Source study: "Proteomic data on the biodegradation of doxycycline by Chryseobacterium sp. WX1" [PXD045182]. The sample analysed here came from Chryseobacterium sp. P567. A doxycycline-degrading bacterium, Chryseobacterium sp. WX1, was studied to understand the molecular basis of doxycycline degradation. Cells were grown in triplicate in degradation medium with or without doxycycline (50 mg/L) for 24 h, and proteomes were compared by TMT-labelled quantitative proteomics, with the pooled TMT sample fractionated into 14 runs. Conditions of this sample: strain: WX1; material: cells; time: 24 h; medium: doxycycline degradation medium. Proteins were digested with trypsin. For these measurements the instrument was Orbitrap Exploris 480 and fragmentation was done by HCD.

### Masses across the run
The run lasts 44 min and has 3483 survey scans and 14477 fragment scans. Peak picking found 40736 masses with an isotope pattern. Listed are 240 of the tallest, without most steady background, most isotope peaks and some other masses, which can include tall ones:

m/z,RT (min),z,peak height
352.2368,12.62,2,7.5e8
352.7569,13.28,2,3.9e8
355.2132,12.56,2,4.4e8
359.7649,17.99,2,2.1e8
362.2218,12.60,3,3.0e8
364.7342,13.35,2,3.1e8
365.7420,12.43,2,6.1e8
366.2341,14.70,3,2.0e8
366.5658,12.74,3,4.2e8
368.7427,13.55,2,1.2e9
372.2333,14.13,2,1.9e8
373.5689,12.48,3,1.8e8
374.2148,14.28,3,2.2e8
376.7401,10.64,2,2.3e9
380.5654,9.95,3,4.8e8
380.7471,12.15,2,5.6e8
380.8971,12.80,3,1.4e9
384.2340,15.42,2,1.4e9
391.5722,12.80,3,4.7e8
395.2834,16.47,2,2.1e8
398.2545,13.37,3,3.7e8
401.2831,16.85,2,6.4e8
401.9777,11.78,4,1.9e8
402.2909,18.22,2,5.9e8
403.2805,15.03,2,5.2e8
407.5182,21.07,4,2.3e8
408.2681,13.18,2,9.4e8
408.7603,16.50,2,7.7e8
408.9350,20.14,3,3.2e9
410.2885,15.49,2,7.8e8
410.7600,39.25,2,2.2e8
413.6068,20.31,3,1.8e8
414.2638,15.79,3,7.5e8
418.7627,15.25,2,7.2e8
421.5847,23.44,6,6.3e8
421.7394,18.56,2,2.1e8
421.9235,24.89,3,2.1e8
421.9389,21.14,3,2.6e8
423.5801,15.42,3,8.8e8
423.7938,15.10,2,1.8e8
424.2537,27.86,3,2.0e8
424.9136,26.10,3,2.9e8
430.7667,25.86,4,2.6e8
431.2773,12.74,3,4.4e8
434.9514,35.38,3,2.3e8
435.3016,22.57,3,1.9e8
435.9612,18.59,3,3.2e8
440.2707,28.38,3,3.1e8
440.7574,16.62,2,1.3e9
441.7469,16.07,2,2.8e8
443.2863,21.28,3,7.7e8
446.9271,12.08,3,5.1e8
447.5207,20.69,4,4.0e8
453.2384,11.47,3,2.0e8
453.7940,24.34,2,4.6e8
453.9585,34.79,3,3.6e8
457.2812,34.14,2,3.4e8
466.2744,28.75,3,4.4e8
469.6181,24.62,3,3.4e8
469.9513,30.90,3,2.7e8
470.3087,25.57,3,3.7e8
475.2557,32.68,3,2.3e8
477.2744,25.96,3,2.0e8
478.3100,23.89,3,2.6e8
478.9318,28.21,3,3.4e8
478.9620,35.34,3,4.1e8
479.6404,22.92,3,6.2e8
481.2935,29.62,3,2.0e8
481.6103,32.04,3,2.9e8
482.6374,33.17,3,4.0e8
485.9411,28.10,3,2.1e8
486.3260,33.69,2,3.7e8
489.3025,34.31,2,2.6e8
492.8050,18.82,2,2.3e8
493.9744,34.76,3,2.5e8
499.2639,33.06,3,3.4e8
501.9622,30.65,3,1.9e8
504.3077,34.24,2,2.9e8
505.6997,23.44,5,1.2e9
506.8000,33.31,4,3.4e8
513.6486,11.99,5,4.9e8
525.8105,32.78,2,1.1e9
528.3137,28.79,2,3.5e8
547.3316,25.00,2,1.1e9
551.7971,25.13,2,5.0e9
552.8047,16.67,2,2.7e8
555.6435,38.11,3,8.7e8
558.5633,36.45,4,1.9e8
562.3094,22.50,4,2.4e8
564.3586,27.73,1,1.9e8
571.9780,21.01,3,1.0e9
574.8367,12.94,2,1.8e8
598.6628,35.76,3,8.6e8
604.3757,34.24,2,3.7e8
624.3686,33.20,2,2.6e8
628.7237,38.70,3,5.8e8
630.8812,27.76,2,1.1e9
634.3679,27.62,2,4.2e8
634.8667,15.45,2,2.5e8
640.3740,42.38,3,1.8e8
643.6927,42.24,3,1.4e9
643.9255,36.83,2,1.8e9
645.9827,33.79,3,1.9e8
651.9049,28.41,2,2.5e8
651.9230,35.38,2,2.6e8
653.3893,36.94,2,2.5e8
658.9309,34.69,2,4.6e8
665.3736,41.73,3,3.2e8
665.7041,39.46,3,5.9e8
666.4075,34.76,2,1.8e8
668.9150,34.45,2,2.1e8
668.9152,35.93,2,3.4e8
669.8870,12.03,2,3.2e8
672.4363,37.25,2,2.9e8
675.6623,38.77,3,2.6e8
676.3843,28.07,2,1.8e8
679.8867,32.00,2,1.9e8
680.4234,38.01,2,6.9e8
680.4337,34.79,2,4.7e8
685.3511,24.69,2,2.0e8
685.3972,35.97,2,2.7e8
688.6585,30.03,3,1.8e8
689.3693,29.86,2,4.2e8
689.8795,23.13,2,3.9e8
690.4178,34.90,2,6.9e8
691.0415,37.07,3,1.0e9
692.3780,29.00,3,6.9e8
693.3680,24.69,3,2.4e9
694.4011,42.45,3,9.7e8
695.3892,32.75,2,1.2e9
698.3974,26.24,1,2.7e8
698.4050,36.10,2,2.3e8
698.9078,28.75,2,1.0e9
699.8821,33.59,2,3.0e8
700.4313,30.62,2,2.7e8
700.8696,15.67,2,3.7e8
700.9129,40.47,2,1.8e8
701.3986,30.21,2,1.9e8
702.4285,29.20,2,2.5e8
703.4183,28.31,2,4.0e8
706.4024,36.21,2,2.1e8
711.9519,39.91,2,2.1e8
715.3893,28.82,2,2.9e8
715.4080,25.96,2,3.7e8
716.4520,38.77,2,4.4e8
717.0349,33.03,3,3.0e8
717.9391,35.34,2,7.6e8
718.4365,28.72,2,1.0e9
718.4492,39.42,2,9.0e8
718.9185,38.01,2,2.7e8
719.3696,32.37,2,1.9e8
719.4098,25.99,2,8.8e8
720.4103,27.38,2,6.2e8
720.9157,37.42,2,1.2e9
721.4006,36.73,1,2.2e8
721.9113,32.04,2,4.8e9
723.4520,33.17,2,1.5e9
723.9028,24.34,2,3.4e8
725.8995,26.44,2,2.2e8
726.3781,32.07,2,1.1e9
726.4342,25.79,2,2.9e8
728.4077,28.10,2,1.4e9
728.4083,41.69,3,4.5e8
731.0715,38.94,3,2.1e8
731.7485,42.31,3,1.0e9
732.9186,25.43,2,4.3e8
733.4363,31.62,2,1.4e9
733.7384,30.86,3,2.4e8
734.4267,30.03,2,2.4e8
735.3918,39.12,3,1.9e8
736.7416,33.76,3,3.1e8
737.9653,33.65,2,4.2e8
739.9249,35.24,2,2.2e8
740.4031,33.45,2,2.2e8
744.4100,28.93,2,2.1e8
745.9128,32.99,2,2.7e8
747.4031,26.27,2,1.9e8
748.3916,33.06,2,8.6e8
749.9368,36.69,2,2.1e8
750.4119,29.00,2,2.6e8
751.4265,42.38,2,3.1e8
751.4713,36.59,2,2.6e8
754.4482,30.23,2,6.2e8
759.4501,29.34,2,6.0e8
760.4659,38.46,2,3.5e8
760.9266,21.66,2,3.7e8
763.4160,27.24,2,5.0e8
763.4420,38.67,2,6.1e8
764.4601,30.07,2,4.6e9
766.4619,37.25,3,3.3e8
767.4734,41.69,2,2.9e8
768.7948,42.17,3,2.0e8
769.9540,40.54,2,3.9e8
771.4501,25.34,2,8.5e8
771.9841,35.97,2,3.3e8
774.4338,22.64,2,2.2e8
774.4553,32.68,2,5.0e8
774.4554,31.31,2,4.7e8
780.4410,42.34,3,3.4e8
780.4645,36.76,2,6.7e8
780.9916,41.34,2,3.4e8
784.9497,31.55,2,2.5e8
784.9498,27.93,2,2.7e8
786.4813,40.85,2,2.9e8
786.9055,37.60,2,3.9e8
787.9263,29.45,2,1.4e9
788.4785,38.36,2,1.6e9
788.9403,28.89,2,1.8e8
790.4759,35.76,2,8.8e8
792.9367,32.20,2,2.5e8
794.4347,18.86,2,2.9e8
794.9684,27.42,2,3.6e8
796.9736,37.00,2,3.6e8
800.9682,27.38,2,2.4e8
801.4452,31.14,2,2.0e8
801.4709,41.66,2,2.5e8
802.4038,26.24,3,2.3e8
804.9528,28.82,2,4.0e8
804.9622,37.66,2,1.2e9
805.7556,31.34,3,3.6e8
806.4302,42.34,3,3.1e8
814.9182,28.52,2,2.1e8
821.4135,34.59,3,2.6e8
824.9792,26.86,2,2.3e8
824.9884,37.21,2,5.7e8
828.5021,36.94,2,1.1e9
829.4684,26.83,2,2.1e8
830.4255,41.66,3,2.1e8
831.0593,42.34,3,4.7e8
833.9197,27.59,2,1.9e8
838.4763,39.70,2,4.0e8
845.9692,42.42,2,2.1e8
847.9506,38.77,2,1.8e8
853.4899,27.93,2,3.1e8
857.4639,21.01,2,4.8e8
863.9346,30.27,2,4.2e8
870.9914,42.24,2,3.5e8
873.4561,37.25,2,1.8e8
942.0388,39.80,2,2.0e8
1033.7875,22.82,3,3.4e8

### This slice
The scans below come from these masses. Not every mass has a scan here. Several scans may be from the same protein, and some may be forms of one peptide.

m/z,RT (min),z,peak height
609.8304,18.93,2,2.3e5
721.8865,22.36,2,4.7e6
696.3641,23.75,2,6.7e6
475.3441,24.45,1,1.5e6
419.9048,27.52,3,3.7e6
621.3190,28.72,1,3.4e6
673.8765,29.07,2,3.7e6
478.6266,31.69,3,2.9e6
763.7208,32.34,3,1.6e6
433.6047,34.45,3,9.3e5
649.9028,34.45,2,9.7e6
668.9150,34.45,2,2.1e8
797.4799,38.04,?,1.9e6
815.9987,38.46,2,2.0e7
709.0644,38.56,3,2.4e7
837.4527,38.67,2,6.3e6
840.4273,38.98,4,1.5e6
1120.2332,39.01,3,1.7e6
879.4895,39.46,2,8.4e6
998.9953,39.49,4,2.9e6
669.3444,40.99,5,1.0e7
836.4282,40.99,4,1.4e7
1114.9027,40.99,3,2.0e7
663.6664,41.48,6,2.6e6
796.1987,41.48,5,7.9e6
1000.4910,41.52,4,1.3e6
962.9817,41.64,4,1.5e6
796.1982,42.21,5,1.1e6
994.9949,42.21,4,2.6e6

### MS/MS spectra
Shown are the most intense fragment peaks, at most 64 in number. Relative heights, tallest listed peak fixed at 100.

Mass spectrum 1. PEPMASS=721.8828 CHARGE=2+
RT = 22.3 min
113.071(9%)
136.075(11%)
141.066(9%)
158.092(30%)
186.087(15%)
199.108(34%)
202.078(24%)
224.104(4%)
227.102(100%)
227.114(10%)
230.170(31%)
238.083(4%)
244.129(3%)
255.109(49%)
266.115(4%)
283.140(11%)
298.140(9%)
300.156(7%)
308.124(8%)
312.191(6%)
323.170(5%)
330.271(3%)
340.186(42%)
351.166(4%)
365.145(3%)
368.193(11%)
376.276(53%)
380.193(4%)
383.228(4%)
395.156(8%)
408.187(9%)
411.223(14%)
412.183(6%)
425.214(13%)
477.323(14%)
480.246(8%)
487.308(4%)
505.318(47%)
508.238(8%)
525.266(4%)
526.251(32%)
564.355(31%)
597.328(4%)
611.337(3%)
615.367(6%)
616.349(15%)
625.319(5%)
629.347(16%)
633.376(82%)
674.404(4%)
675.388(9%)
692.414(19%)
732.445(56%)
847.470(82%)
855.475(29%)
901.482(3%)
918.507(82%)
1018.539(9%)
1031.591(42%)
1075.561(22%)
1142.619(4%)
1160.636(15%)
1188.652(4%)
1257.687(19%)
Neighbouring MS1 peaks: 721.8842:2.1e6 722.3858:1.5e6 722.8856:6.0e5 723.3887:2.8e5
First choice: NAPELADVQEK[TMT6plex] (90%)
Explained peaks:
158.092  a2+
186.087  b2+
199.108  int. PE-CO
227.102  int. PE
230.170  cleaved tag
266.115  b3-NH3+
283.140  b3+
298.140  int. APE
300.156  int. LAD
340.186  int. PEL
376.276  y1+
395.156  b4-NH3+
411.223  int. APEL
412.183  b4+
487.308  y2-H2O+
505.318  y2+
508.238  b5-NH3+
525.266  b5+
526.251  int. PELAD
615.367  y3-H2O+
616.349  y3-NH3+
625.319  int. PELADV
629.347  y9++
633.376  y3+
732.445  y4+
847.470  y5+
901.482  y6-NH3+
918.507  y6+
1031.591  y7+
1142.619  y8-H2O+
1160.636  y8+
1257.687  y9+

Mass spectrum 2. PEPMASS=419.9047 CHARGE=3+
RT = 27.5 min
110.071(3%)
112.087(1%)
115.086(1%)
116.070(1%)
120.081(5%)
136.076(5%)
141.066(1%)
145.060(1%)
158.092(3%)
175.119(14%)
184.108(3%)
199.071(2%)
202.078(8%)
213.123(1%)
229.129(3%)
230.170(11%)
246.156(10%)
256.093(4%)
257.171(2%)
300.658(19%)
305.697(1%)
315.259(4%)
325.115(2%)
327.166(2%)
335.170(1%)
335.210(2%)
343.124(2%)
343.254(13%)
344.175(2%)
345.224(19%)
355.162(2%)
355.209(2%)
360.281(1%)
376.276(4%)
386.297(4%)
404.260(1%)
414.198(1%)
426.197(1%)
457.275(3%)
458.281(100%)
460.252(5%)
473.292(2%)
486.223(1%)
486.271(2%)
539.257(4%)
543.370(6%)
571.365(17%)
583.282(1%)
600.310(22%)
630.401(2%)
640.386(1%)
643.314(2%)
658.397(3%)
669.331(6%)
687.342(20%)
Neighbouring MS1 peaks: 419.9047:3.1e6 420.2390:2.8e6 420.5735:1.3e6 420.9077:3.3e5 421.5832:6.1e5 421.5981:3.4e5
First choice: [TMT6plex]-LDLSGT[Dehydrated]DVAR (85%)
Explained peaks:
112.087  immonium R-NH3
141.066  int. GT[Dehydrated]
145.060  int. SG
158.092  y1-NH3+
175.119  y1+
199.071  int. T[Dehydrated]D
229.129  y2-NH3+
230.170  cleaved tag
246.156  y2+
256.093  int. GT[Dehydrated]D
300.658  y6++
315.259  a1+
335.170  y7-H2O++
343.124  int. SGT[Dehydrated]D
343.254  b1+
344.175  y7++
345.224  y3+
355.162  int. GT[Dehydrated]DV
458.281  b2+
460.252  y4+
543.370  a3+
571.365  b3+
583.282  y6-NH3+
600.310  y6+
630.401  a4+
640.386  b4-H2O+
658.397  b4+
669.331  y7-H2O+
687.342  y7+

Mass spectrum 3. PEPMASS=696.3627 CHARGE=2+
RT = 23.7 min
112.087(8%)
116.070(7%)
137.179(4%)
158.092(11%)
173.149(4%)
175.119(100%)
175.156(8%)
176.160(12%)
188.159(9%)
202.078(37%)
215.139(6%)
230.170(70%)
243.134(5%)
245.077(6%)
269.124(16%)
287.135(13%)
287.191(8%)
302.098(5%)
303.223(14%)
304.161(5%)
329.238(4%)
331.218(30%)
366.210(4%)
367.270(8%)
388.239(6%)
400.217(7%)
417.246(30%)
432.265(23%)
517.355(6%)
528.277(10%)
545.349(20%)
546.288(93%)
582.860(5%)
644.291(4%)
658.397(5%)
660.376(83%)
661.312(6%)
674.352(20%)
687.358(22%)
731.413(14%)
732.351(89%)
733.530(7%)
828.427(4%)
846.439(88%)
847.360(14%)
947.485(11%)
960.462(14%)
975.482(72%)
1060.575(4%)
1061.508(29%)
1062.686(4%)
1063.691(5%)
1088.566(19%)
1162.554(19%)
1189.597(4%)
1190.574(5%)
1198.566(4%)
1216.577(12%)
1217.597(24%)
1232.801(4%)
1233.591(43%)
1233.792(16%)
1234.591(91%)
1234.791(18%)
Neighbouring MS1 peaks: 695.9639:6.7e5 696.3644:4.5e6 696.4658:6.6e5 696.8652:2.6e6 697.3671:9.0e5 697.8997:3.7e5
First choice: [TMT6plex]-TTIDADELER (99%)
Explained peaks:
112.087  immonium R-NH3
158.092  y1-NH3+
175.119  y1+
215.139  int. TI
230.170  cleaved tag
243.134  int. EL
245.077  int. DE
287.135  y2-NH3+
302.098  int. DAD
303.223  a1+
304.161  y2+
331.218  b1+
400.217  y3-NH3+
417.246  y3+
432.265  b2+
517.355  a3+
528.277  y4-H2O+
545.349  b3+
546.288  y4+
644.291  y5-NH3+
660.376  b4+
661.312  y5+
687.358  p-H2O++
731.413  b5+
732.351  y6+
828.427  b6-H2O+
846.439  b6+
947.485  a7+
960.462  y8+
975.482  b7+
1060.575  a8+
1061.508  y9+
1088.566  b8+
1217.597  b9+

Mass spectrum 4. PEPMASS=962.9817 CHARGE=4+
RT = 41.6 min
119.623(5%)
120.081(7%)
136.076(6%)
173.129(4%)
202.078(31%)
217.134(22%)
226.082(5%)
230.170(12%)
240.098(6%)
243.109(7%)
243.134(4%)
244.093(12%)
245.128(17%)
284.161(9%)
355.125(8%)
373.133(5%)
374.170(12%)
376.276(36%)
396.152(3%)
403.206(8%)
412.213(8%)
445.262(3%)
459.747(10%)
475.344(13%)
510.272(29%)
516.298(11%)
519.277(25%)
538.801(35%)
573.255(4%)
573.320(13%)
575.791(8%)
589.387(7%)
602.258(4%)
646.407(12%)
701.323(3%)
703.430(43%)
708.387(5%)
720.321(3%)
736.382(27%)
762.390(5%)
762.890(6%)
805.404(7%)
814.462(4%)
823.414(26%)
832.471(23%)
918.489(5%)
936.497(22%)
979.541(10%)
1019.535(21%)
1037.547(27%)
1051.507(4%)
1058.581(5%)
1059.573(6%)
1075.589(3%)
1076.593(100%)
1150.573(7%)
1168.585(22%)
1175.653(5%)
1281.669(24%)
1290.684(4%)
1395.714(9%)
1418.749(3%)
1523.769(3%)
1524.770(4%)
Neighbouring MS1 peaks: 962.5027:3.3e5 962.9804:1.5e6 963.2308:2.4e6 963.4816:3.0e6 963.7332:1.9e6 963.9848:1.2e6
First choice: [TMT6plex]-NTAGYSLTMINQSTDQFSLEQDVPFEGGNVK[TMT6plex] (99%)
Explained peaks:
120.081  immonium F
136.076  immonium Y
217.134  int. PF-CO
230.170  cleaved tag
243.109  int. NQ
243.134  int. LE
244.093  int. DQ
245.128  int. PF
355.125  int. EQD-H2O
373.133  int. EQD
374.170  int. PFE
376.276  y1+
445.262  b2+
475.344  y2+
516.298  b3+
538.801  y8++
573.320  b4+
589.387  y3+
602.258  int. PFEGGN
646.407  y4+
703.430  y5+
708.387  a5+
736.382  b5+
805.404  b6-H2O+
814.462  y6-H2O+
823.414  b6+
832.471  y6+
918.489  b7-H2O+
936.497  b7+
979.541  y7+
1019.535  b8-H2O+
1037.547  b8+
1058.581  y8-H2O+
1059.573  y8-NH3+
1076.593  y8+
1150.573  b9-H2O+
1168.585  b9+
1175.653  y9+
1281.669  b10+
1290.684  y10+
1395.714  b11+
1418.749  y11+
1523.769  b12+
1524.770  b12+ iso1

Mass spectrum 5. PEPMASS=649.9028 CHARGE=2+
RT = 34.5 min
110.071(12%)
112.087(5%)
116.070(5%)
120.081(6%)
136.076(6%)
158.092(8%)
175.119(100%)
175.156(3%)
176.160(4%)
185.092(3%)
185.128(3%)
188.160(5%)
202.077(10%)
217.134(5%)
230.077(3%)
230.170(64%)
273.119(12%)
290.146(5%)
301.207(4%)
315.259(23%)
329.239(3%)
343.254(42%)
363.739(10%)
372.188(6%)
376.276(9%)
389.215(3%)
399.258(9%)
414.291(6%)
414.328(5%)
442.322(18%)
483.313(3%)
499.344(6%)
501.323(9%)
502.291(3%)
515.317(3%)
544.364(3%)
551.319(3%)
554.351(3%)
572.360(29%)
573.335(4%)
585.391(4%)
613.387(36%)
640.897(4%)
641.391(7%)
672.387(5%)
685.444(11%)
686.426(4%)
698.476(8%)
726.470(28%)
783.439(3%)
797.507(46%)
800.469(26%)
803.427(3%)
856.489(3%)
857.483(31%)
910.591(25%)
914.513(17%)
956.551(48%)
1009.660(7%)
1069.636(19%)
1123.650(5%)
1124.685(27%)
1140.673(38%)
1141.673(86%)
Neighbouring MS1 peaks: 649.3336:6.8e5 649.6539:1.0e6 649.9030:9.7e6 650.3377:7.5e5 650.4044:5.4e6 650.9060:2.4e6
First choice: [TMT6plex]-LVGNIALVDR (99%)
Explained peaks:
112.087  immonium R-NH3
158.092  y1-NH3+
175.119  y1+
185.128  int. IA
230.170  cleaved tag
273.119  y2-NH3+
290.146  y2+
315.259  a1+
343.254  b1+
372.188  y3-NH3+
389.215  y3+
414.328  a2+
442.322  b2+
499.344  b3+
573.335  y5+
585.391  a4+
613.387  b4+
640.897  p-H2O++
641.391  p-NH3++
686.426  y6+
698.476  a5+
726.470  b5+
783.439  y7-NH3+
797.507  b6+
800.469  y7+
857.483  y8+
910.591  b7+
956.551  y9+
1009.660  b8+
1124.685  b9+

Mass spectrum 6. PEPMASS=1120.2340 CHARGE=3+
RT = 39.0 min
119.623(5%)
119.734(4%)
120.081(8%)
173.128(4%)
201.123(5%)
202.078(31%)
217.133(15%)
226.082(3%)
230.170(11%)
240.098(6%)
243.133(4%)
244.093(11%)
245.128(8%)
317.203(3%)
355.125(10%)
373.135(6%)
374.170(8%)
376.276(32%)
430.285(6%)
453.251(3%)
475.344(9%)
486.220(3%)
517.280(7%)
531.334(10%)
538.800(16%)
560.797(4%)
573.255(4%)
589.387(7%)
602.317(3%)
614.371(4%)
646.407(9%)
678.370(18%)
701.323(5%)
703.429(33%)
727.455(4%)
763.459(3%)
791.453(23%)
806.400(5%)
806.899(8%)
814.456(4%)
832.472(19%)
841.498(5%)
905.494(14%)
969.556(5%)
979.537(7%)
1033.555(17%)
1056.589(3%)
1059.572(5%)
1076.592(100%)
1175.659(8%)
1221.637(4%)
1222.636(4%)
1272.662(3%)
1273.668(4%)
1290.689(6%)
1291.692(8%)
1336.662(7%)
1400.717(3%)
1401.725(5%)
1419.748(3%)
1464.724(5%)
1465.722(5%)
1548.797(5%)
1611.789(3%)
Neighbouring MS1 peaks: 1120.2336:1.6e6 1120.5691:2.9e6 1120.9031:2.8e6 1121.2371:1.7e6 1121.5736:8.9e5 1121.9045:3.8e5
Relative to scan 4, the neutral mass is about 490.22 Da lighter. Shared peaks include that scan's y4+, y5+, y6+, y7+, y8+, y8++, y9+ and y10+. Shifted by that mass: scan 4's b9+ to 678.370 (b4+ here), b10+ to 791.453 (b5+ here), b11+ to 905.494 (b6+ here), b12+ to 1033.555 (b7+ here).
First choice: [TMT6plex]-SLTM[Oxidation]INQSTDQFSLEQDVPFEGGNVK[TMT6plex] (99%)
Explained peaks:
120.081  immonium F
173.128  int. SL-CO
201.123  int. SL
217.133  int. PF-CO
230.170  cleaved tag
243.133  int. LE
244.093  int. DQ
245.128  int. PF
317.203  b1+
355.125  int. EQD-H2O
373.135  int. EQD
374.170  int. PFE
376.276  y1+
430.285  b2+
475.344  y2+
486.220  int. LEQD
531.334  b3+
538.800  y8++
589.387  y3+
614.371  b4-CH4SO+
646.407  y4+
678.370  b4+
703.429  y5+
727.455  b5-CH4SO+
763.459  a5+
791.453  b5+
814.456  y6-H2O+
832.472  y6+
841.498  b6-CH4SO+
905.494  b6+
969.556  b7-CH4SO+
979.537  y7+
1033.555  b7+
1056.589  b8-CH4SO+
1059.572  y8-NH3+
1076.592  y8+
1175.659  y9+
1221.637  b9+
1222.636  b9+ iso1
1272.662  b10-CH4SO+
1273.668  y10-NH3+
1290.689  y10+
1291.692  y10+ iso1
1336.662  b10+
1400.717  b11-CH4SO+
1401.725  y11-NH3+
1464.724  b11+
1465.722  b11+ iso1
1611.789  b12+

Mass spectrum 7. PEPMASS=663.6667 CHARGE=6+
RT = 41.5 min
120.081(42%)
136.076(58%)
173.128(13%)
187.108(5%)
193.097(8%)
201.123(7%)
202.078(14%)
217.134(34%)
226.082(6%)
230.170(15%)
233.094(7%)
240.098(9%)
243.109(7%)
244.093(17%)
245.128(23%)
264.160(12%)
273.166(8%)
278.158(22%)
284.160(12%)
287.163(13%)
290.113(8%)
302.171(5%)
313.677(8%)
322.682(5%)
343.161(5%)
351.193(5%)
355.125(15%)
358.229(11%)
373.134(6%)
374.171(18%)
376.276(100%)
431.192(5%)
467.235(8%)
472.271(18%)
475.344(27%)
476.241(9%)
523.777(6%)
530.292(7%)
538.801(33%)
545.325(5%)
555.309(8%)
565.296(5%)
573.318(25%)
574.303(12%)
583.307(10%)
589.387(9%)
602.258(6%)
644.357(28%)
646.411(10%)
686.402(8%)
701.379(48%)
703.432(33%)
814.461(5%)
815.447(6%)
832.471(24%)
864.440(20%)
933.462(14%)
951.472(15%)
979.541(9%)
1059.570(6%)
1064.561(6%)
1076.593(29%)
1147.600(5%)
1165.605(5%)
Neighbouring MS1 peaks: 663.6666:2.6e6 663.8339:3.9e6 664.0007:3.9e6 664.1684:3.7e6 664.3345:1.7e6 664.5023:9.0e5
Against scan 4, this peptide measures about 128.06 Da heavier. Recurring here: scan 4's y2+, y3+, y4+, y5+, y6+, y7+, y8+ and y8++. Shifted by that mass: scan 4's b2+ to 573.318 (b3+ here), b3+ to 644.357 (b4+ here), b4+ to 701.379 (b5+ here), b5+ to 864.440 (b6+ here), b6+ to 951.472 (b7+ here).
First choice: [TMT6plex]-QNTAGYSLTMINQSTDQFSLEQDVPFEGGNVK[TMT6plex] (99%)
Explained peaks:
120.081  immonium F
136.076  immonium Y
173.128  int. SL-CO
201.123  int. SL
217.134  int. PF-CO
230.170  cleaved tag
233.094  int. TM
243.109  int. NQ
244.093  int. DQ
245.128  int. PF
284.160  int. SLT-H2O
302.171  int. SLT
343.161  int. QDV
355.125  int. EQD-H2O
358.229  b1+
373.134  int. EQD
374.171  int. PFE
376.276  y1+
431.192  int. PFEG
472.271  b2+
475.344  y2+
530.292  y8-NH3++
538.801  y8++
545.325  a3+
555.309  b3-H2O+
573.318  b3+
589.387  y3+
602.258  int. PFEGGN
644.357  b4+
646.411  y4+
686.402  y5-NH3+
701.379  b5+
703.432  y5+
814.461  y6-H2O+
815.447  y6-NH3+
832.471  y6+
864.440  b6+
933.462  b7-H2O+
951.472  b7+
979.541  y7+
1059.570  y8-NH3+
1064.561  b8+
1076.593  y8+
1147.600  b9-H2O+
1165.605  b9+

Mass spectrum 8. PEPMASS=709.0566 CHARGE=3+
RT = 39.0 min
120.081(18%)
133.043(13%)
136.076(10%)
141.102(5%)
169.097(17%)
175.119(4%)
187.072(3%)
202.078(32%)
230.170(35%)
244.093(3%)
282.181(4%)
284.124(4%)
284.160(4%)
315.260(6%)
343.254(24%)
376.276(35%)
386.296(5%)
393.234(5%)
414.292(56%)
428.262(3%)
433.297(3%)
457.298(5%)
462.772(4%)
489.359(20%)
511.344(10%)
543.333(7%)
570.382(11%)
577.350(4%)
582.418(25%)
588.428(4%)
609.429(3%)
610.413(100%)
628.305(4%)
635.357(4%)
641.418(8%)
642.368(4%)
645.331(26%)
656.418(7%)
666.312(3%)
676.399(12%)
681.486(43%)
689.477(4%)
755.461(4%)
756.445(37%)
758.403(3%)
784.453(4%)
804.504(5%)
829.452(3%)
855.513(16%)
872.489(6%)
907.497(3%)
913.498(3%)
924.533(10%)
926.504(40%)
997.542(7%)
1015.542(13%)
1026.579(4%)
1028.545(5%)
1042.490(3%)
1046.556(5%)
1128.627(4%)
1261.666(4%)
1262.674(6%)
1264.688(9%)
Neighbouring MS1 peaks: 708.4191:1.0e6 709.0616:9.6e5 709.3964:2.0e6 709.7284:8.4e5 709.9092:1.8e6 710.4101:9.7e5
First choice: [TMT6plex]-GLGLADVC[Carbamidomethyl]LAPAIPSNTAR (95%)
Explained peaks:
133.043  immonium C(cam)
175.119  y1+
230.170  cleaved tag
282.181  int. LAP
457.298  b3+
570.382  b4+
628.305  y6-NH3+
641.418  b5+
645.331  y6+
756.445  b6+
829.452  y8+
855.513  b7+
926.504  y9+
997.542  y10+
1015.542  b8+
1128.627  b9+

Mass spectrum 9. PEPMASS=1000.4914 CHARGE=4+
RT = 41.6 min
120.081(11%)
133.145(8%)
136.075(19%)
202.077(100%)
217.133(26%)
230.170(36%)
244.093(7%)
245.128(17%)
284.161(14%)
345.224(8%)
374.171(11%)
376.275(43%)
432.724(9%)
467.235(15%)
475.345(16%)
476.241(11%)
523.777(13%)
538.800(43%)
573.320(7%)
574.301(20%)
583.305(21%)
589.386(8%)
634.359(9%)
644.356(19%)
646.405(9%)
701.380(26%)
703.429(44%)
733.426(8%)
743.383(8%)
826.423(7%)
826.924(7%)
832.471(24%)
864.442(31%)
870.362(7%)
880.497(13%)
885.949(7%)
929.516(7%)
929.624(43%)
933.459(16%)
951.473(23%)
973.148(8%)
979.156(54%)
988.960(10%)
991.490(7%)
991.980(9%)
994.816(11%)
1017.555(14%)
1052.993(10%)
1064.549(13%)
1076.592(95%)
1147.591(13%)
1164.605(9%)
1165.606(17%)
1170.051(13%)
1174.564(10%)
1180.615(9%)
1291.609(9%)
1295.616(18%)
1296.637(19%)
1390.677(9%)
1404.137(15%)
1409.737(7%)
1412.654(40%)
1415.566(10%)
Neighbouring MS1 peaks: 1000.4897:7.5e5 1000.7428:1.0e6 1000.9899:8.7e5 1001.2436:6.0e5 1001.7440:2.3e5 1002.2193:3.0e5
Relative to scan 7, this peptide measures about 21.98 Da heavier. Recurring here: scan 7's y1+, y2+, y3+, y4+, y5+, y6+, y8+ and y8++.
First choice: [TMT6plex]-QNTAGYSLTMINQSTDQFSLEQDVPFEGGNVK[TMT6plex] with a sodium ion in place of a proton (+21.982 Da) (unlocalised) (90%)
Explained peaks:
120.081  immonium F
136.075  immonium Y
217.133  int. PF-CO
230.170  cleaved tag
244.093  int. QD
245.128  int. PF
374.171  int. PFE
376.275  y1+
475.345  y2+
538.800  y8++
573.320  b3+
589.386  y3+
644.356  b4+
646.405  y4+
701.380  b5+
703.429  y5+
832.471  y6+
864.442  b6+
933.459  b7-H2O+
951.473  b7+
1064.549  b8+
1076.592  y8+
1147.591  b9-H2O+
1165.606  b9+
1174.564  y19++
1295.616  y21++
1296.637  b10+
1409.737  b11+

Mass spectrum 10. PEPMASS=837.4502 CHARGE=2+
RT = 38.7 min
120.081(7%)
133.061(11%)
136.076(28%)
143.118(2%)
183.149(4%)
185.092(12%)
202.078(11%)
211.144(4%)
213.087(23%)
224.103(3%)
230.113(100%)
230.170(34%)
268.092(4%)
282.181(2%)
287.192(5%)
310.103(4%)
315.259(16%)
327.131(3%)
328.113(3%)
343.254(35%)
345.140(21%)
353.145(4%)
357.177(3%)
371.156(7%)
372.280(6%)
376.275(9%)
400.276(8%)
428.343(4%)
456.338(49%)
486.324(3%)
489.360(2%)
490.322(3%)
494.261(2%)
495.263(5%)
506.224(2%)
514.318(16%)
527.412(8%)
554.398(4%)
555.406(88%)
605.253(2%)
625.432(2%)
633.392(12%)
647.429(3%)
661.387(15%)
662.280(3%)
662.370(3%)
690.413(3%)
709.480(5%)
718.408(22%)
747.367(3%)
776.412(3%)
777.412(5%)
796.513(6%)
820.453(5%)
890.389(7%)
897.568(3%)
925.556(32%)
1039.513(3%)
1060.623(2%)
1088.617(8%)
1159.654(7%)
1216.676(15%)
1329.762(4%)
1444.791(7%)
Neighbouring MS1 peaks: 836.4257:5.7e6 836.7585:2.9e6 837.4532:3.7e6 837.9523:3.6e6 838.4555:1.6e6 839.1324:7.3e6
First choice: [TMT6plex]-LLVPGSEYAGIDPN (80%) or [TMT6plex]-ILVPGSEYAGIDPN (15%)
Explained peaks (first sequence):
133.061  y1+
136.076  immonium Y
213.087  y2-NH3+
230.113  y2+
230.170  cleaved tag
315.259  a1+
327.131  y3-H2O+
328.113  y3-NH3+
343.254  b1+
345.140  y3+
357.177  int. AGID
371.156  int. PGSE
428.343  a2+
456.338  b2+
527.412  a3+
555.406  b3+
605.253  int. PGSEYA
709.480  b5+
796.513  b6+
925.556  b7+
1060.623  a8+
1088.617  b8+
1159.654  b9+
1216.676  b10+
1329.762  b11+
1444.791  b12+

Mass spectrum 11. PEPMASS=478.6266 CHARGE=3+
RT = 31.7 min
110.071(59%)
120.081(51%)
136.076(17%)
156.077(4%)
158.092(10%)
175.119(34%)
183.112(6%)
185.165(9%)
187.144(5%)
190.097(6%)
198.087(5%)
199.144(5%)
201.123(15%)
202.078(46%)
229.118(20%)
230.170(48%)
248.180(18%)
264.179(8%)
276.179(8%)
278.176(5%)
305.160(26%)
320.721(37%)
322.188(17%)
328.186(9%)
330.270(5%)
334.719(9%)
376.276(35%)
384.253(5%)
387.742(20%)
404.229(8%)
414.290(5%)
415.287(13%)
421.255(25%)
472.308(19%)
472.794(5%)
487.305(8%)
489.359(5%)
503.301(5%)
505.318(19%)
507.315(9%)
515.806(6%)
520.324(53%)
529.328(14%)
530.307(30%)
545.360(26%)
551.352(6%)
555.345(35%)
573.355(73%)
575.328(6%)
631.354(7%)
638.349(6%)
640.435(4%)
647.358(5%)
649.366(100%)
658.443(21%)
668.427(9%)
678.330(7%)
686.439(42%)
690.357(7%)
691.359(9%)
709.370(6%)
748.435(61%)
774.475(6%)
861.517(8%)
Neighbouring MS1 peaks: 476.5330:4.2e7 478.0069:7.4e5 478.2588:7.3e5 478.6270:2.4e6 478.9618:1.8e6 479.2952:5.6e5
First choice: K[TMT6plex]GGTLVEVVFR (95%)
Explained peaks:
120.081  immonium F
158.092  y1-NH3+
175.119  y1+
199.144  b2-H2O++
201.123  int. VE-CO
229.118  int. VE
230.170  cleaved tag
278.176  b4-H2O++
305.160  y2-NH3+
322.188  y2+
328.186  int. VEV
330.270  a1+
334.719  b5-H2O++
384.253  b6-H2O++
404.229  y3-NH3+
415.287  b2+
421.255  y3+
472.308  b3+
503.301  y4-NH3+
507.315  b8++
520.324  y4+
545.360  a4+
555.345  b4-H2O+
573.355  b4+
631.354  y5-H2O+
649.366  y5+
658.443  a5+
668.427  b5-H2O+
686.439  b5+
748.435  y6+
861.517  y7+

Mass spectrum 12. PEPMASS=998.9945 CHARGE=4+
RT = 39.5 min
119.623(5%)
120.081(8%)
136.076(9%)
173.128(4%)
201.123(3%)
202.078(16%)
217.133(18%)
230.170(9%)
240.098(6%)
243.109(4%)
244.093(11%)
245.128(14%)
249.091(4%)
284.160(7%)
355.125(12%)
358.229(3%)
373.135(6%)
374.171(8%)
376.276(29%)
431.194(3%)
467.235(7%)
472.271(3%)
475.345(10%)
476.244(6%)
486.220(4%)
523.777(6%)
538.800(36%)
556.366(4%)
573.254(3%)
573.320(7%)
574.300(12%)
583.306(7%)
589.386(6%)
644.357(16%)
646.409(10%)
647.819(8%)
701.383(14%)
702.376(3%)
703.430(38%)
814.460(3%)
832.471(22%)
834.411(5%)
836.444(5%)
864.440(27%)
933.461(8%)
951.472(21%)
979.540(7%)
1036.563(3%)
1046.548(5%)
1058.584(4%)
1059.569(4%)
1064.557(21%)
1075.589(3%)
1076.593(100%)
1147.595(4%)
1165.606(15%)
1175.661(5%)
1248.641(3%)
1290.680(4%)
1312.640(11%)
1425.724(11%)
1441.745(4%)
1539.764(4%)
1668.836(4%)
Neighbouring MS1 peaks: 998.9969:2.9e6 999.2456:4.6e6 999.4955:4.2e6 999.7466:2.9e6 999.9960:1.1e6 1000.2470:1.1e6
Relative to scan 7, the neutral mass is about 15.99 Da heavier. The peaks in common include that scan's y2+, y3+, y4+, y5+, y6+, y7+, y8+ and y8++.
First choice: [TMT6plex]-QNTAGYSLTM[Oxidation]INQSTDQFSLEQDVPFEGGNVK[TMT6plex] (99%)
Explained peaks:
120.081  immonium F
136.076  immonium Y
173.128  int. SL-CO
201.123  int. SL
217.133  int. PF-CO
230.170  cleaved tag
243.109  int. NQ
244.093  int. DQ
245.128  int. PF
249.091  int. TM[Oxidation]
355.125  int. EQD-H2O
358.229  b1+
373.135  int. EQD
374.171  int. PFE
376.276  y1+
431.194  int. PFEG
472.271  b2+
475.345  y2+
486.220  int. LEQD
538.800  y8++
573.320  b3+
589.386  y3+
644.357  b4+
646.409  y4+
701.383  b5+
703.430  y5+
814.460  y6-H2O+
832.471  y6+
836.444  a6+
864.440  b6+
933.461  b7-H2O+
951.472  b7+
979.540  y7+
1036.563  a8+
1046.548  b8-H2O+
1058.584  y8-H2O+
1059.569  y8-NH3+
1064.557  b8+
1076.593  y8+
1147.595  b9-H2O+
1165.606  b9+
1175.661  y9+
1248.641  b10-CH4SO+
1290.680  y10+
1312.640  b10+
1425.724  b11+
1539.764  b12+

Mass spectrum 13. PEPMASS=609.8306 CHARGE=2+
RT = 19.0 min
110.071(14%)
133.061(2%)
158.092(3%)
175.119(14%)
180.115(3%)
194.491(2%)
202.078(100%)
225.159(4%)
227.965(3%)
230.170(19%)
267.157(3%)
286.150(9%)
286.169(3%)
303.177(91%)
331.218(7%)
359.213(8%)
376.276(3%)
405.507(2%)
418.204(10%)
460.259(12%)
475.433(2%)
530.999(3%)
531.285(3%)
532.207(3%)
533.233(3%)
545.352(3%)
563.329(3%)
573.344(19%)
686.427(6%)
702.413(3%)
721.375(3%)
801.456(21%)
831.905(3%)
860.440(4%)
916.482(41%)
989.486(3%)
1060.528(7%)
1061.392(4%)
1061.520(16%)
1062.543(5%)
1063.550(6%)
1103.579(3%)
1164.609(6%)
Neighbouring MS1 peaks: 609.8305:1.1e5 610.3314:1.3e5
First choice: [TMT6plex]-ETIIDDQR (95%)
Explained peaks:
158.092  y1-NH3+
175.119  y1+
230.170  cleaved tag
286.150  y2-NH3+
303.177  y2+
331.218  a1+
359.213  b1+
418.204  y3+
460.259  b2+
533.233  y4+
545.352  a3+
573.344  b3+
686.427  b4+
801.456  b5+
860.440  y7+
916.482  b6+

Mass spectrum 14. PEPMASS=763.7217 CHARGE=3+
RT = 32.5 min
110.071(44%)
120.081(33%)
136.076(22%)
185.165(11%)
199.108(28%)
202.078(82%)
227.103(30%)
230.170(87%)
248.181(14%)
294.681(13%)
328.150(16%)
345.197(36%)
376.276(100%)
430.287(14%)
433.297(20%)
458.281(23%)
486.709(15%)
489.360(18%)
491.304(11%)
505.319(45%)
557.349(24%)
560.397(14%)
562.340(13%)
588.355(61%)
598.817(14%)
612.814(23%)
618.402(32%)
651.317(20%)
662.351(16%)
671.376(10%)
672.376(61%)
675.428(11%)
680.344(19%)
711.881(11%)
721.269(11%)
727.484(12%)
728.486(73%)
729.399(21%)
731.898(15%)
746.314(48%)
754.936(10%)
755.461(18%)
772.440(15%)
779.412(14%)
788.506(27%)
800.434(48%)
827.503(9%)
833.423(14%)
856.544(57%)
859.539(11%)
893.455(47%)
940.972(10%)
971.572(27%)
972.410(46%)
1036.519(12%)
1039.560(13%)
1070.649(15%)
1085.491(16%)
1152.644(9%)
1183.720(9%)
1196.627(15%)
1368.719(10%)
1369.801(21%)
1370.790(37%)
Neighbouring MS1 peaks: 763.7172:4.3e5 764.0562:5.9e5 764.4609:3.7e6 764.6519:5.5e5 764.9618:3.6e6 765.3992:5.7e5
First choice: [TMT6plex]-DGNDN[Deamidated]PQ[Deamidated]ITDEAGLIEK[TMT6plex] (70%) or [TMT6plex]-DGN[Deamidated]DNPQ[Deamidated]ITDEAGLIEK[TMT6plex] (30%)
Explained peaks (first sequence):
230.170  cleaved tag
345.197  b1+
376.276  y1+
505.319  y2+
618.402  y3+
746.314  b5+
788.506  y5+
859.539  y6+
972.410  b7+
1085.491  b8+

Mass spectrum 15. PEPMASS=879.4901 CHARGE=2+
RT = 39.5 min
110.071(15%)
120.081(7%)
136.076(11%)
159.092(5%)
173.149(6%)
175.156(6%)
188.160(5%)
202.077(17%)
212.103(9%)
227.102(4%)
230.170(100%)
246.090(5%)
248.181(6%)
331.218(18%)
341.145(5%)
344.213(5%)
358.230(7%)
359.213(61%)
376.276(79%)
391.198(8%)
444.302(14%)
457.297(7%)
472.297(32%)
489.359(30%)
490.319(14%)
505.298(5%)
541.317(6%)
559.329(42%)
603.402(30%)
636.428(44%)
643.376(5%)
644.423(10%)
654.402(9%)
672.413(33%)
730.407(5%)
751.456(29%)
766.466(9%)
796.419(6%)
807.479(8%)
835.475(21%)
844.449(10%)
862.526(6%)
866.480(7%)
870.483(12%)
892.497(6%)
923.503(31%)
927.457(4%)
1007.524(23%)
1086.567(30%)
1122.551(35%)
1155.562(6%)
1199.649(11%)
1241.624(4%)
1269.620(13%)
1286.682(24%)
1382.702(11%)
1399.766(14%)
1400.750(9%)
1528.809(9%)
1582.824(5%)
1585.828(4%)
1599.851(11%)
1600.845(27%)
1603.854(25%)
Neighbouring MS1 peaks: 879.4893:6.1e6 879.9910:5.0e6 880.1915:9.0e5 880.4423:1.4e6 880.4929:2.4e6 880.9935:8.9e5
First choice: [TMT6plex]-EISLYGDDFLK[TMT6plex] (99%)
Explained peaks:
120.081  immonium F
136.076  immonium Y
230.170  cleaved tag
331.218  a1+
359.213  b1+
376.276  y1+
444.302  a2+
472.297  b2+
489.359  y2+
541.317  b3-H2O+
559.329  b3+
636.428  y3+
654.402  b4-H2O+
672.413  b4+
751.456  y4+
807.479  a5+
835.475  b5+
866.480  y5+
870.483  p-H2O++
892.497  b6+
923.503  y6+
1007.524  b7+
1086.567  y7+
1122.551  b8+
1199.649  y8+
1241.624  a9+
1269.620  b9+
1286.682  y9+
1382.702  b10+
1399.766  y10+

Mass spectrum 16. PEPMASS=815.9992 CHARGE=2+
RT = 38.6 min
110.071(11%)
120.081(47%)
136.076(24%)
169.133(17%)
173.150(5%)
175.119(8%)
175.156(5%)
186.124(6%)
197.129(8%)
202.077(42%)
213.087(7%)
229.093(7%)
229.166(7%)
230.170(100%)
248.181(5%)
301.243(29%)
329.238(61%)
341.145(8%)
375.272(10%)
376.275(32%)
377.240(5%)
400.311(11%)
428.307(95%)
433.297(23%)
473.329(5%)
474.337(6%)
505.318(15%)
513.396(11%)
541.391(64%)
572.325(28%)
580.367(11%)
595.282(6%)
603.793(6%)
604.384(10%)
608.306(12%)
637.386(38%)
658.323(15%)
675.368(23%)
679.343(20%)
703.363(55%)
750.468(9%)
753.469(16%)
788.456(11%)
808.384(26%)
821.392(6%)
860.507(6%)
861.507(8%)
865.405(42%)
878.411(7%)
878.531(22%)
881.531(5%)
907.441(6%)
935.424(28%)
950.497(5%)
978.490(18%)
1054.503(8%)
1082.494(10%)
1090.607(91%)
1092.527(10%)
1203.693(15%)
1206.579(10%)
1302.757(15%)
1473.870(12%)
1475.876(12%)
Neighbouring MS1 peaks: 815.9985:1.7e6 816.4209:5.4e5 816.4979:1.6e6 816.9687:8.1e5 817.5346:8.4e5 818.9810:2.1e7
First choice: [TMT6plex]-VVIPDQIGFGK[TMT6plex] (99%)
Explained peaks:
120.081  immonium F
213.087  int. PD
230.170  cleaved tag
301.243  a1+
329.238  b1+
341.145  int. PDQ
376.275  y1+
400.311  a2+
428.307  b2+
433.297  y2+
513.396  a3+
541.391  b3+
580.367  y3+
637.386  y4+
658.323  int. PDQIGF
750.468  y5+
753.469  b5+
861.507  y6-NH3+
878.531  y6+
881.531  b6+
1090.607  y8+
1203.693  y9+
1302.757  y10+

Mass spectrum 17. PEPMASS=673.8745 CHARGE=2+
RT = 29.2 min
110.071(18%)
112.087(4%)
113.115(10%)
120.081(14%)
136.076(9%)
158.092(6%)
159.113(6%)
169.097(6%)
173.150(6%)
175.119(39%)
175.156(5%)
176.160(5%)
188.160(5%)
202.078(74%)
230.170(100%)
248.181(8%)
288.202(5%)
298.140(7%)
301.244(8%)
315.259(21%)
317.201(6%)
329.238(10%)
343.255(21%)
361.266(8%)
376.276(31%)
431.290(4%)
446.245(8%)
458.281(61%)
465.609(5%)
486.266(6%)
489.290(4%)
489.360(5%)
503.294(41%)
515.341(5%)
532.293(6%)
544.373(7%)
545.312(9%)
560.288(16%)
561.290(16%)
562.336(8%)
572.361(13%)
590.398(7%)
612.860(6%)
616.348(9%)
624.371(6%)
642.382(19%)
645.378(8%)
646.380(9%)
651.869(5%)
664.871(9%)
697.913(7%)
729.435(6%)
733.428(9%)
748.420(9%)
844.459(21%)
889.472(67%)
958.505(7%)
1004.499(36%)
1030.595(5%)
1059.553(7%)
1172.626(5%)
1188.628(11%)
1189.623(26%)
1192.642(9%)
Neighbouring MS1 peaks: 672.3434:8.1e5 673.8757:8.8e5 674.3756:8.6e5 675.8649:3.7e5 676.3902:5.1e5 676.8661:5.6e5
First choice: [TMT6plex]-IN[Deamidated]SALDNTLR (99%)
Explained peaks:
112.087  immonium R-NH3
158.092  y1-NH3+
175.119  y1+
230.170  cleaved tag
288.202  y2+
315.259  a1+
343.255  b1+
458.281  b2+
486.266  y4-NH3+
503.294  y4+
545.312  b3+
616.348  b4+
664.871  p-H2O++
729.435  b5+
844.459  b6+
889.472  y8+
958.505  b7+
1004.499  y9+
1059.553  b8+
1172.626  b9+

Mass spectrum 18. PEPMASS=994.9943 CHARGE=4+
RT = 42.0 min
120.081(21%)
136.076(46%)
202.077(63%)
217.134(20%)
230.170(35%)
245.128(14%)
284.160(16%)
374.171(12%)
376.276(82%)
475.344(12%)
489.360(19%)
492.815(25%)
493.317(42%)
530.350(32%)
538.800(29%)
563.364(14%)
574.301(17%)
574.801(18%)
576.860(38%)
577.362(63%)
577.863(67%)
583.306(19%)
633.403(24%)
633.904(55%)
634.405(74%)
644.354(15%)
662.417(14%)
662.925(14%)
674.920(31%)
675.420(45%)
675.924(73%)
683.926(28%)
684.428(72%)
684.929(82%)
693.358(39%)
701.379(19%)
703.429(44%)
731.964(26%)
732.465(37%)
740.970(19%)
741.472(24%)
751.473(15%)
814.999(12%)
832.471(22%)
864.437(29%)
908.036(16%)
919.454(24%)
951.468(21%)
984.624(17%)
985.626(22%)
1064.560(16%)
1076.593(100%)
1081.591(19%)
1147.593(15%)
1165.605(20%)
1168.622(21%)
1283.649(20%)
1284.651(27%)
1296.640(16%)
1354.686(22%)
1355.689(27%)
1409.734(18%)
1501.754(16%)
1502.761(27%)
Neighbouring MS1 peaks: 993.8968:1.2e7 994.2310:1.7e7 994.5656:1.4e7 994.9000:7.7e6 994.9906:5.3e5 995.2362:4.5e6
The same neutral mass as scan 7, at another charge. Shared peaks include scan 7's b8+, b9+, y1+, y2+, y5+, y6+, y8+ and y8++.
First choice: [TMT6plex]-QNTAGYSLTMINQSTDQFSLEQDVPFEGGNVK[TMT6plex] (90%)
Explained peaks:
120.081  immonium F
136.076  immonium Y
230.170  cleaved tag
374.171  int. PFE
376.276  y1+
475.344  y2+
538.800  y8++
644.354  b4+
701.379  b5+
703.429  y5+
832.471  y6+
864.437  b6+
951.468  b7+
1064.560  b8+
1076.593  y8+
1147.593  b9-H2O+
1165.605  b9+
1296.640  b10+
1409.734  b11+

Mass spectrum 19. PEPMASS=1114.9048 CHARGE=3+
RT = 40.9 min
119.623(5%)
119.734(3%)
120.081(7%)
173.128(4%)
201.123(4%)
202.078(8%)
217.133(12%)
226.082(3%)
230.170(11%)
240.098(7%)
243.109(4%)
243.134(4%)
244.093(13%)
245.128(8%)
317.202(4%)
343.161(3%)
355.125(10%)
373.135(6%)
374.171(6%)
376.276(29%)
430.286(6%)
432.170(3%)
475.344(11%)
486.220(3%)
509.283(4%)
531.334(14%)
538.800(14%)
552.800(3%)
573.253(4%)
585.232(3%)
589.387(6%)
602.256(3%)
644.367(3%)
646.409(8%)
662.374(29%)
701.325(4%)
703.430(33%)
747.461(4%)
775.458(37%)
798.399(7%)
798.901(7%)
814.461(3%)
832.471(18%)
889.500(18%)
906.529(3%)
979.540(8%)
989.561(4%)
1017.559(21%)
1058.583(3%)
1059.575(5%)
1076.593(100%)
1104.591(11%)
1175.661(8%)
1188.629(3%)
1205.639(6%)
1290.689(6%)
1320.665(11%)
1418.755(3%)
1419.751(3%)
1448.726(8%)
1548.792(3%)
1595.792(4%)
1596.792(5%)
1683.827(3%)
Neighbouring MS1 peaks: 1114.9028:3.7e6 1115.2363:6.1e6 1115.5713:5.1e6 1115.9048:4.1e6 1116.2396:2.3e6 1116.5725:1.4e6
Compared with scan 6, the neutral mass is about 15.99 Da lighter. Recurring here: that scan's y4+, y5+, y6+, y7+, y8+, y8++, y9+ and y10+. Shifted by that mass: that scan's b4+ to 662.374, b5+ to 775.458, b6+ to 889.500, b7+ to 1017.559, b9+ to 1205.639.
First choice: [TMT6plex]-SLTMINQSTDQFSLEQDVPFEGGNVK[TMT6plex] (99%)
Explained peaks:
120.081  immonium F
173.128  int. SL-CO
201.123  int. SL
217.133  int. PF-CO
230.170  cleaved tag
243.109  int. NQ
243.134  int. LE
244.093  int. DQ
245.128  int. PF
317.202  b1+
343.161  int. QDV
355.125  int. EQD-H2O
373.135  int. EQD
374.171  int. PFE
376.276  y1+
430.286  b2+
432.170  int. QSTD
475.344  y2+
486.220  int. LEQD
531.334  b3+
538.800  y8++
589.387  y3+
602.256  int. PFEGGN
644.367  b4-H2O+
646.409  y4+
662.374  b4+
703.430  y5+
747.461  a5+
775.458  b5+
814.461  y6-H2O+
832.471  y6+
889.500  b6+
979.540  y7+
989.561  a7+
1017.559  b7+
1058.583  y8-H2O+
1059.575  y8-NH3+
1076.593  y8+
1104.591  b8+
1175.661  y9+
1205.639  b9+
1290.689  y10+
1320.665  b10+
1418.755  y11+
1419.751  y11+ iso1
1448.726  b11+
1595.792  b12+
1596.792  b12+ iso1

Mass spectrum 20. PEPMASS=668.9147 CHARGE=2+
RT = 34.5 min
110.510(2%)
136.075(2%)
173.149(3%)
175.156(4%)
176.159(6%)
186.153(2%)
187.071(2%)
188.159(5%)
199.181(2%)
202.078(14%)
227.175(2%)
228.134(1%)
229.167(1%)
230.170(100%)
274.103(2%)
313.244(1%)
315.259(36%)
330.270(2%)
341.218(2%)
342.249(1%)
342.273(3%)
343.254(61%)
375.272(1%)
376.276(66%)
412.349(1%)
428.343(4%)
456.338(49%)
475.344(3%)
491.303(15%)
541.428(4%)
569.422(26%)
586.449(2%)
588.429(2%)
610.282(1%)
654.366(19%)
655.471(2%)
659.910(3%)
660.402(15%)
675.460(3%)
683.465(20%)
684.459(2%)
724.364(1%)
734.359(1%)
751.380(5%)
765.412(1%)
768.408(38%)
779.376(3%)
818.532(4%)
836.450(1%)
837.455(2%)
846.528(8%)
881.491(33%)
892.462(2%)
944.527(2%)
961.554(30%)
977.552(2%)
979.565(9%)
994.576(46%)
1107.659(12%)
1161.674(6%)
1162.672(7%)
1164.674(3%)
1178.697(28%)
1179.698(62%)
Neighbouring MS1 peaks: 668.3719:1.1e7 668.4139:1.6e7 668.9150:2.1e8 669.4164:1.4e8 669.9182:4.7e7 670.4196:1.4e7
First choice: [TMT6plex]-ILLNYDK[TMT6plex] (99%)
Explained peaks:
136.075  immonium Y
199.181  int. LL-CO
227.175  int. LL
228.134  int. LN
230.170  cleaved tag
315.259  a1+
341.218  int. LLN
343.254  b1+
376.276  y1+
428.343  a2+
456.338  b2+
491.303  y2+
541.428  a3+
569.422  b3+
654.366  y3+
655.471  a4+
659.910  p-H2O++
660.402  p-NH3++
683.465  b4+
751.380  y4-NH3+
768.408  y4+
818.532  a5+
846.528  b5+
881.491  y5+
944.527  b6-NH3+
961.554  b6+
977.552  y6-NH3+
994.576  y6+

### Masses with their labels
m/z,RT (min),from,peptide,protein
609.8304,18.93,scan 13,[TMT6plex]-ETIIDDQR,DNA mismatch repair protein MutS (A0A411DIY9)
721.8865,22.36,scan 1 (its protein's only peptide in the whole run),NAPELADVQEK[TMT6plex],UDP-glucose 6-dehydrogenase (A0A411DQY8) (rests on one peptide)
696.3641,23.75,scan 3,[TMT6plex]-TTIDADELER,DNA mismatch repair protein MutS (A0A411DIY9)
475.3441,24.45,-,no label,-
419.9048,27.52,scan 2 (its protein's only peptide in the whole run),[TMT6plex]-LDLSGT[Dehydrated]DVAR,Bifunctional aspartate kinase/homoserine dehydrogenase I (A0AAD0YWK1) (rests on one peptide)
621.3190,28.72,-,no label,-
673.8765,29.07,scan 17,[TMT6plex]-IN[Deamidated]SALDNTLR,porV
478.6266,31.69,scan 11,K[TMT6plex]GGTLVEVVFR,Uncharacterized protein (A0A411DQ12)
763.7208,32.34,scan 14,[TMT6plex]-DGNDN[Deamidated]PQ[Deamidated]ITDEAGLIEK[TMT6plex] (site uncertain),a variant or close relative of Uncharacterized protein (A0A411DQ12)
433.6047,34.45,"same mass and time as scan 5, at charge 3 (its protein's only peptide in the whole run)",[TMT6plex]-LVGNIALVDR,Dialkylresorcinol condensing enzyme DarA (A0AAD0YX12) (rests on one peptide)
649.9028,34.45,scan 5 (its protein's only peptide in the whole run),[TMT6plex]-LVGNIALVDR,Dialkylresorcinol condensing enzyme DarA (A0AAD0YX12) (rests on one peptide)
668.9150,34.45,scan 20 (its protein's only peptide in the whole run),[TMT6plex]-ILLNYDK[TMT6plex],era (rests on one peptide)
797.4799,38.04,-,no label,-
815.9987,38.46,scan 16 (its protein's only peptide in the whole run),[TMT6plex]-VVIPDQIGFGK[TMT6plex],Alpha/beta hydrolase (A0A411DLP1) (rests on one peptide)
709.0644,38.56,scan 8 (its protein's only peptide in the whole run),[TMT6plex]-GLGLADVC[Carbamidomethyl]LAPAIPSNTAR,Anion permease (A0AAD0YW82) (rests on one peptide)
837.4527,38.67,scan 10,[TMT6plex]-LLVPGSEYAGIDPN (I or L uncertain),porV
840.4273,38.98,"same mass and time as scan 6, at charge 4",[TMT6plex]-SLTM[Oxidation]INQSTDQFSLEQDVPFEGGNVK[TMT6plex],Uncharacterized protein (A0A411DQW5)
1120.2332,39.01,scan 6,[TMT6plex]-SLTM[Oxidation]INQSTDQFSLEQDVPFEGGNVK[TMT6plex],Uncharacterized protein (A0A411DQW5)
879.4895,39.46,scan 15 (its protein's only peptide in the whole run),[TMT6plex]-EISLYGDDFLK[TMT6plex],DUF2461 domain-containing protein (A0A411DQZ2) (rests on one peptide)
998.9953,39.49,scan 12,[TMT6plex]-QNTAGYSLTM[Oxidation]INQSTDQFSLEQDVPFEGGNVK[TMT6plex],Uncharacterized protein (A0A411DQW5)
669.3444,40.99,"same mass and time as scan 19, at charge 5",[TMT6plex]-SLTMINQSTDQFSLEQDVPFEGGNVK[TMT6plex],Uncharacterized protein (A0A411DQW5)
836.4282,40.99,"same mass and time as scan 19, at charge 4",[TMT6plex]-SLTMINQSTDQFSLEQDVPFEGGNVK[TMT6plex],Uncharacterized protein (A0A411DQW5)
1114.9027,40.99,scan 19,[TMT6plex]-SLTMINQSTDQFSLEQDVPFEGGNVK[TMT6plex],Uncharacterized protein (A0A411DQW5)
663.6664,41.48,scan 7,[TMT6plex]-QNTAGYSLTMINQSTDQFSLEQDVPFEGGNVK[TMT6plex],Uncharacterized protein (A0A411DQW5)
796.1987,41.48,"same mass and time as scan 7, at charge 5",[TMT6plex]-QNTAGYSLTMINQSTDQFSLEQDVPFEGGNVK[TMT6plex],Uncharacterized protein (A0A411DQW5)
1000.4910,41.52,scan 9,"[TMT6plex]-QNTAGYSLTMINQSTDQFSLEQDVPFEGGNVK[TMT6plex], carrying a sodium ion in place of a proton (+21.982 Da) at an undetermined site",Uncharacterized protein (A0A411DQW5)
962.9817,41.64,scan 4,[TMT6plex]-NTAGYSLTMINQSTDQFSLEQDVPFEGGNVK[TMT6plex],Uncharacterized protein (A0A411DQW5)
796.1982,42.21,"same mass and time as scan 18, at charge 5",[TMT6plex]-QNTAGYSLTMINQSTDQFSLEQDVPFEGGNVK[TMT6plex],Uncharacterized protein (A0A411DQW5)
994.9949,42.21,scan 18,[TMT6plex]-QNTAGYSLTMINQSTDQFSLEQDVPFEGGNVK[TMT6plex],Uncharacterized protein (A0A411DQW5)

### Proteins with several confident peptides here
- Scans 3 and 13: 2 peptides of DNA mismatch repair protein MutS (EU348_03770, A0A411DIY9, Chryseobacterium indologenes). These scans cover residues 189-196 and 705-714 of its 715 residues.
- Scans 4, 6, 7, 9, 12, 18 and 19: 3 peptides of Uncharacterized protein (EU348_16825, A0A411DQW5, Chryseobacterium indologenes). These scans cover residues 121-152 of its 163 residues.
- Scans 10 and 17: 2 peptides of Type IX secretion system outer membrane channel protein PorV (porV, A0A411DIV8, Chryseobacterium indologenes). These scans cover residues 265-278 and 362-371 of its 387 residues.
- Scans 11 and 14: 2 peptides of Uncharacterized protein (EU348_14895, A0A411DQ12, Chryseobacterium indologenes) or of its close relatives.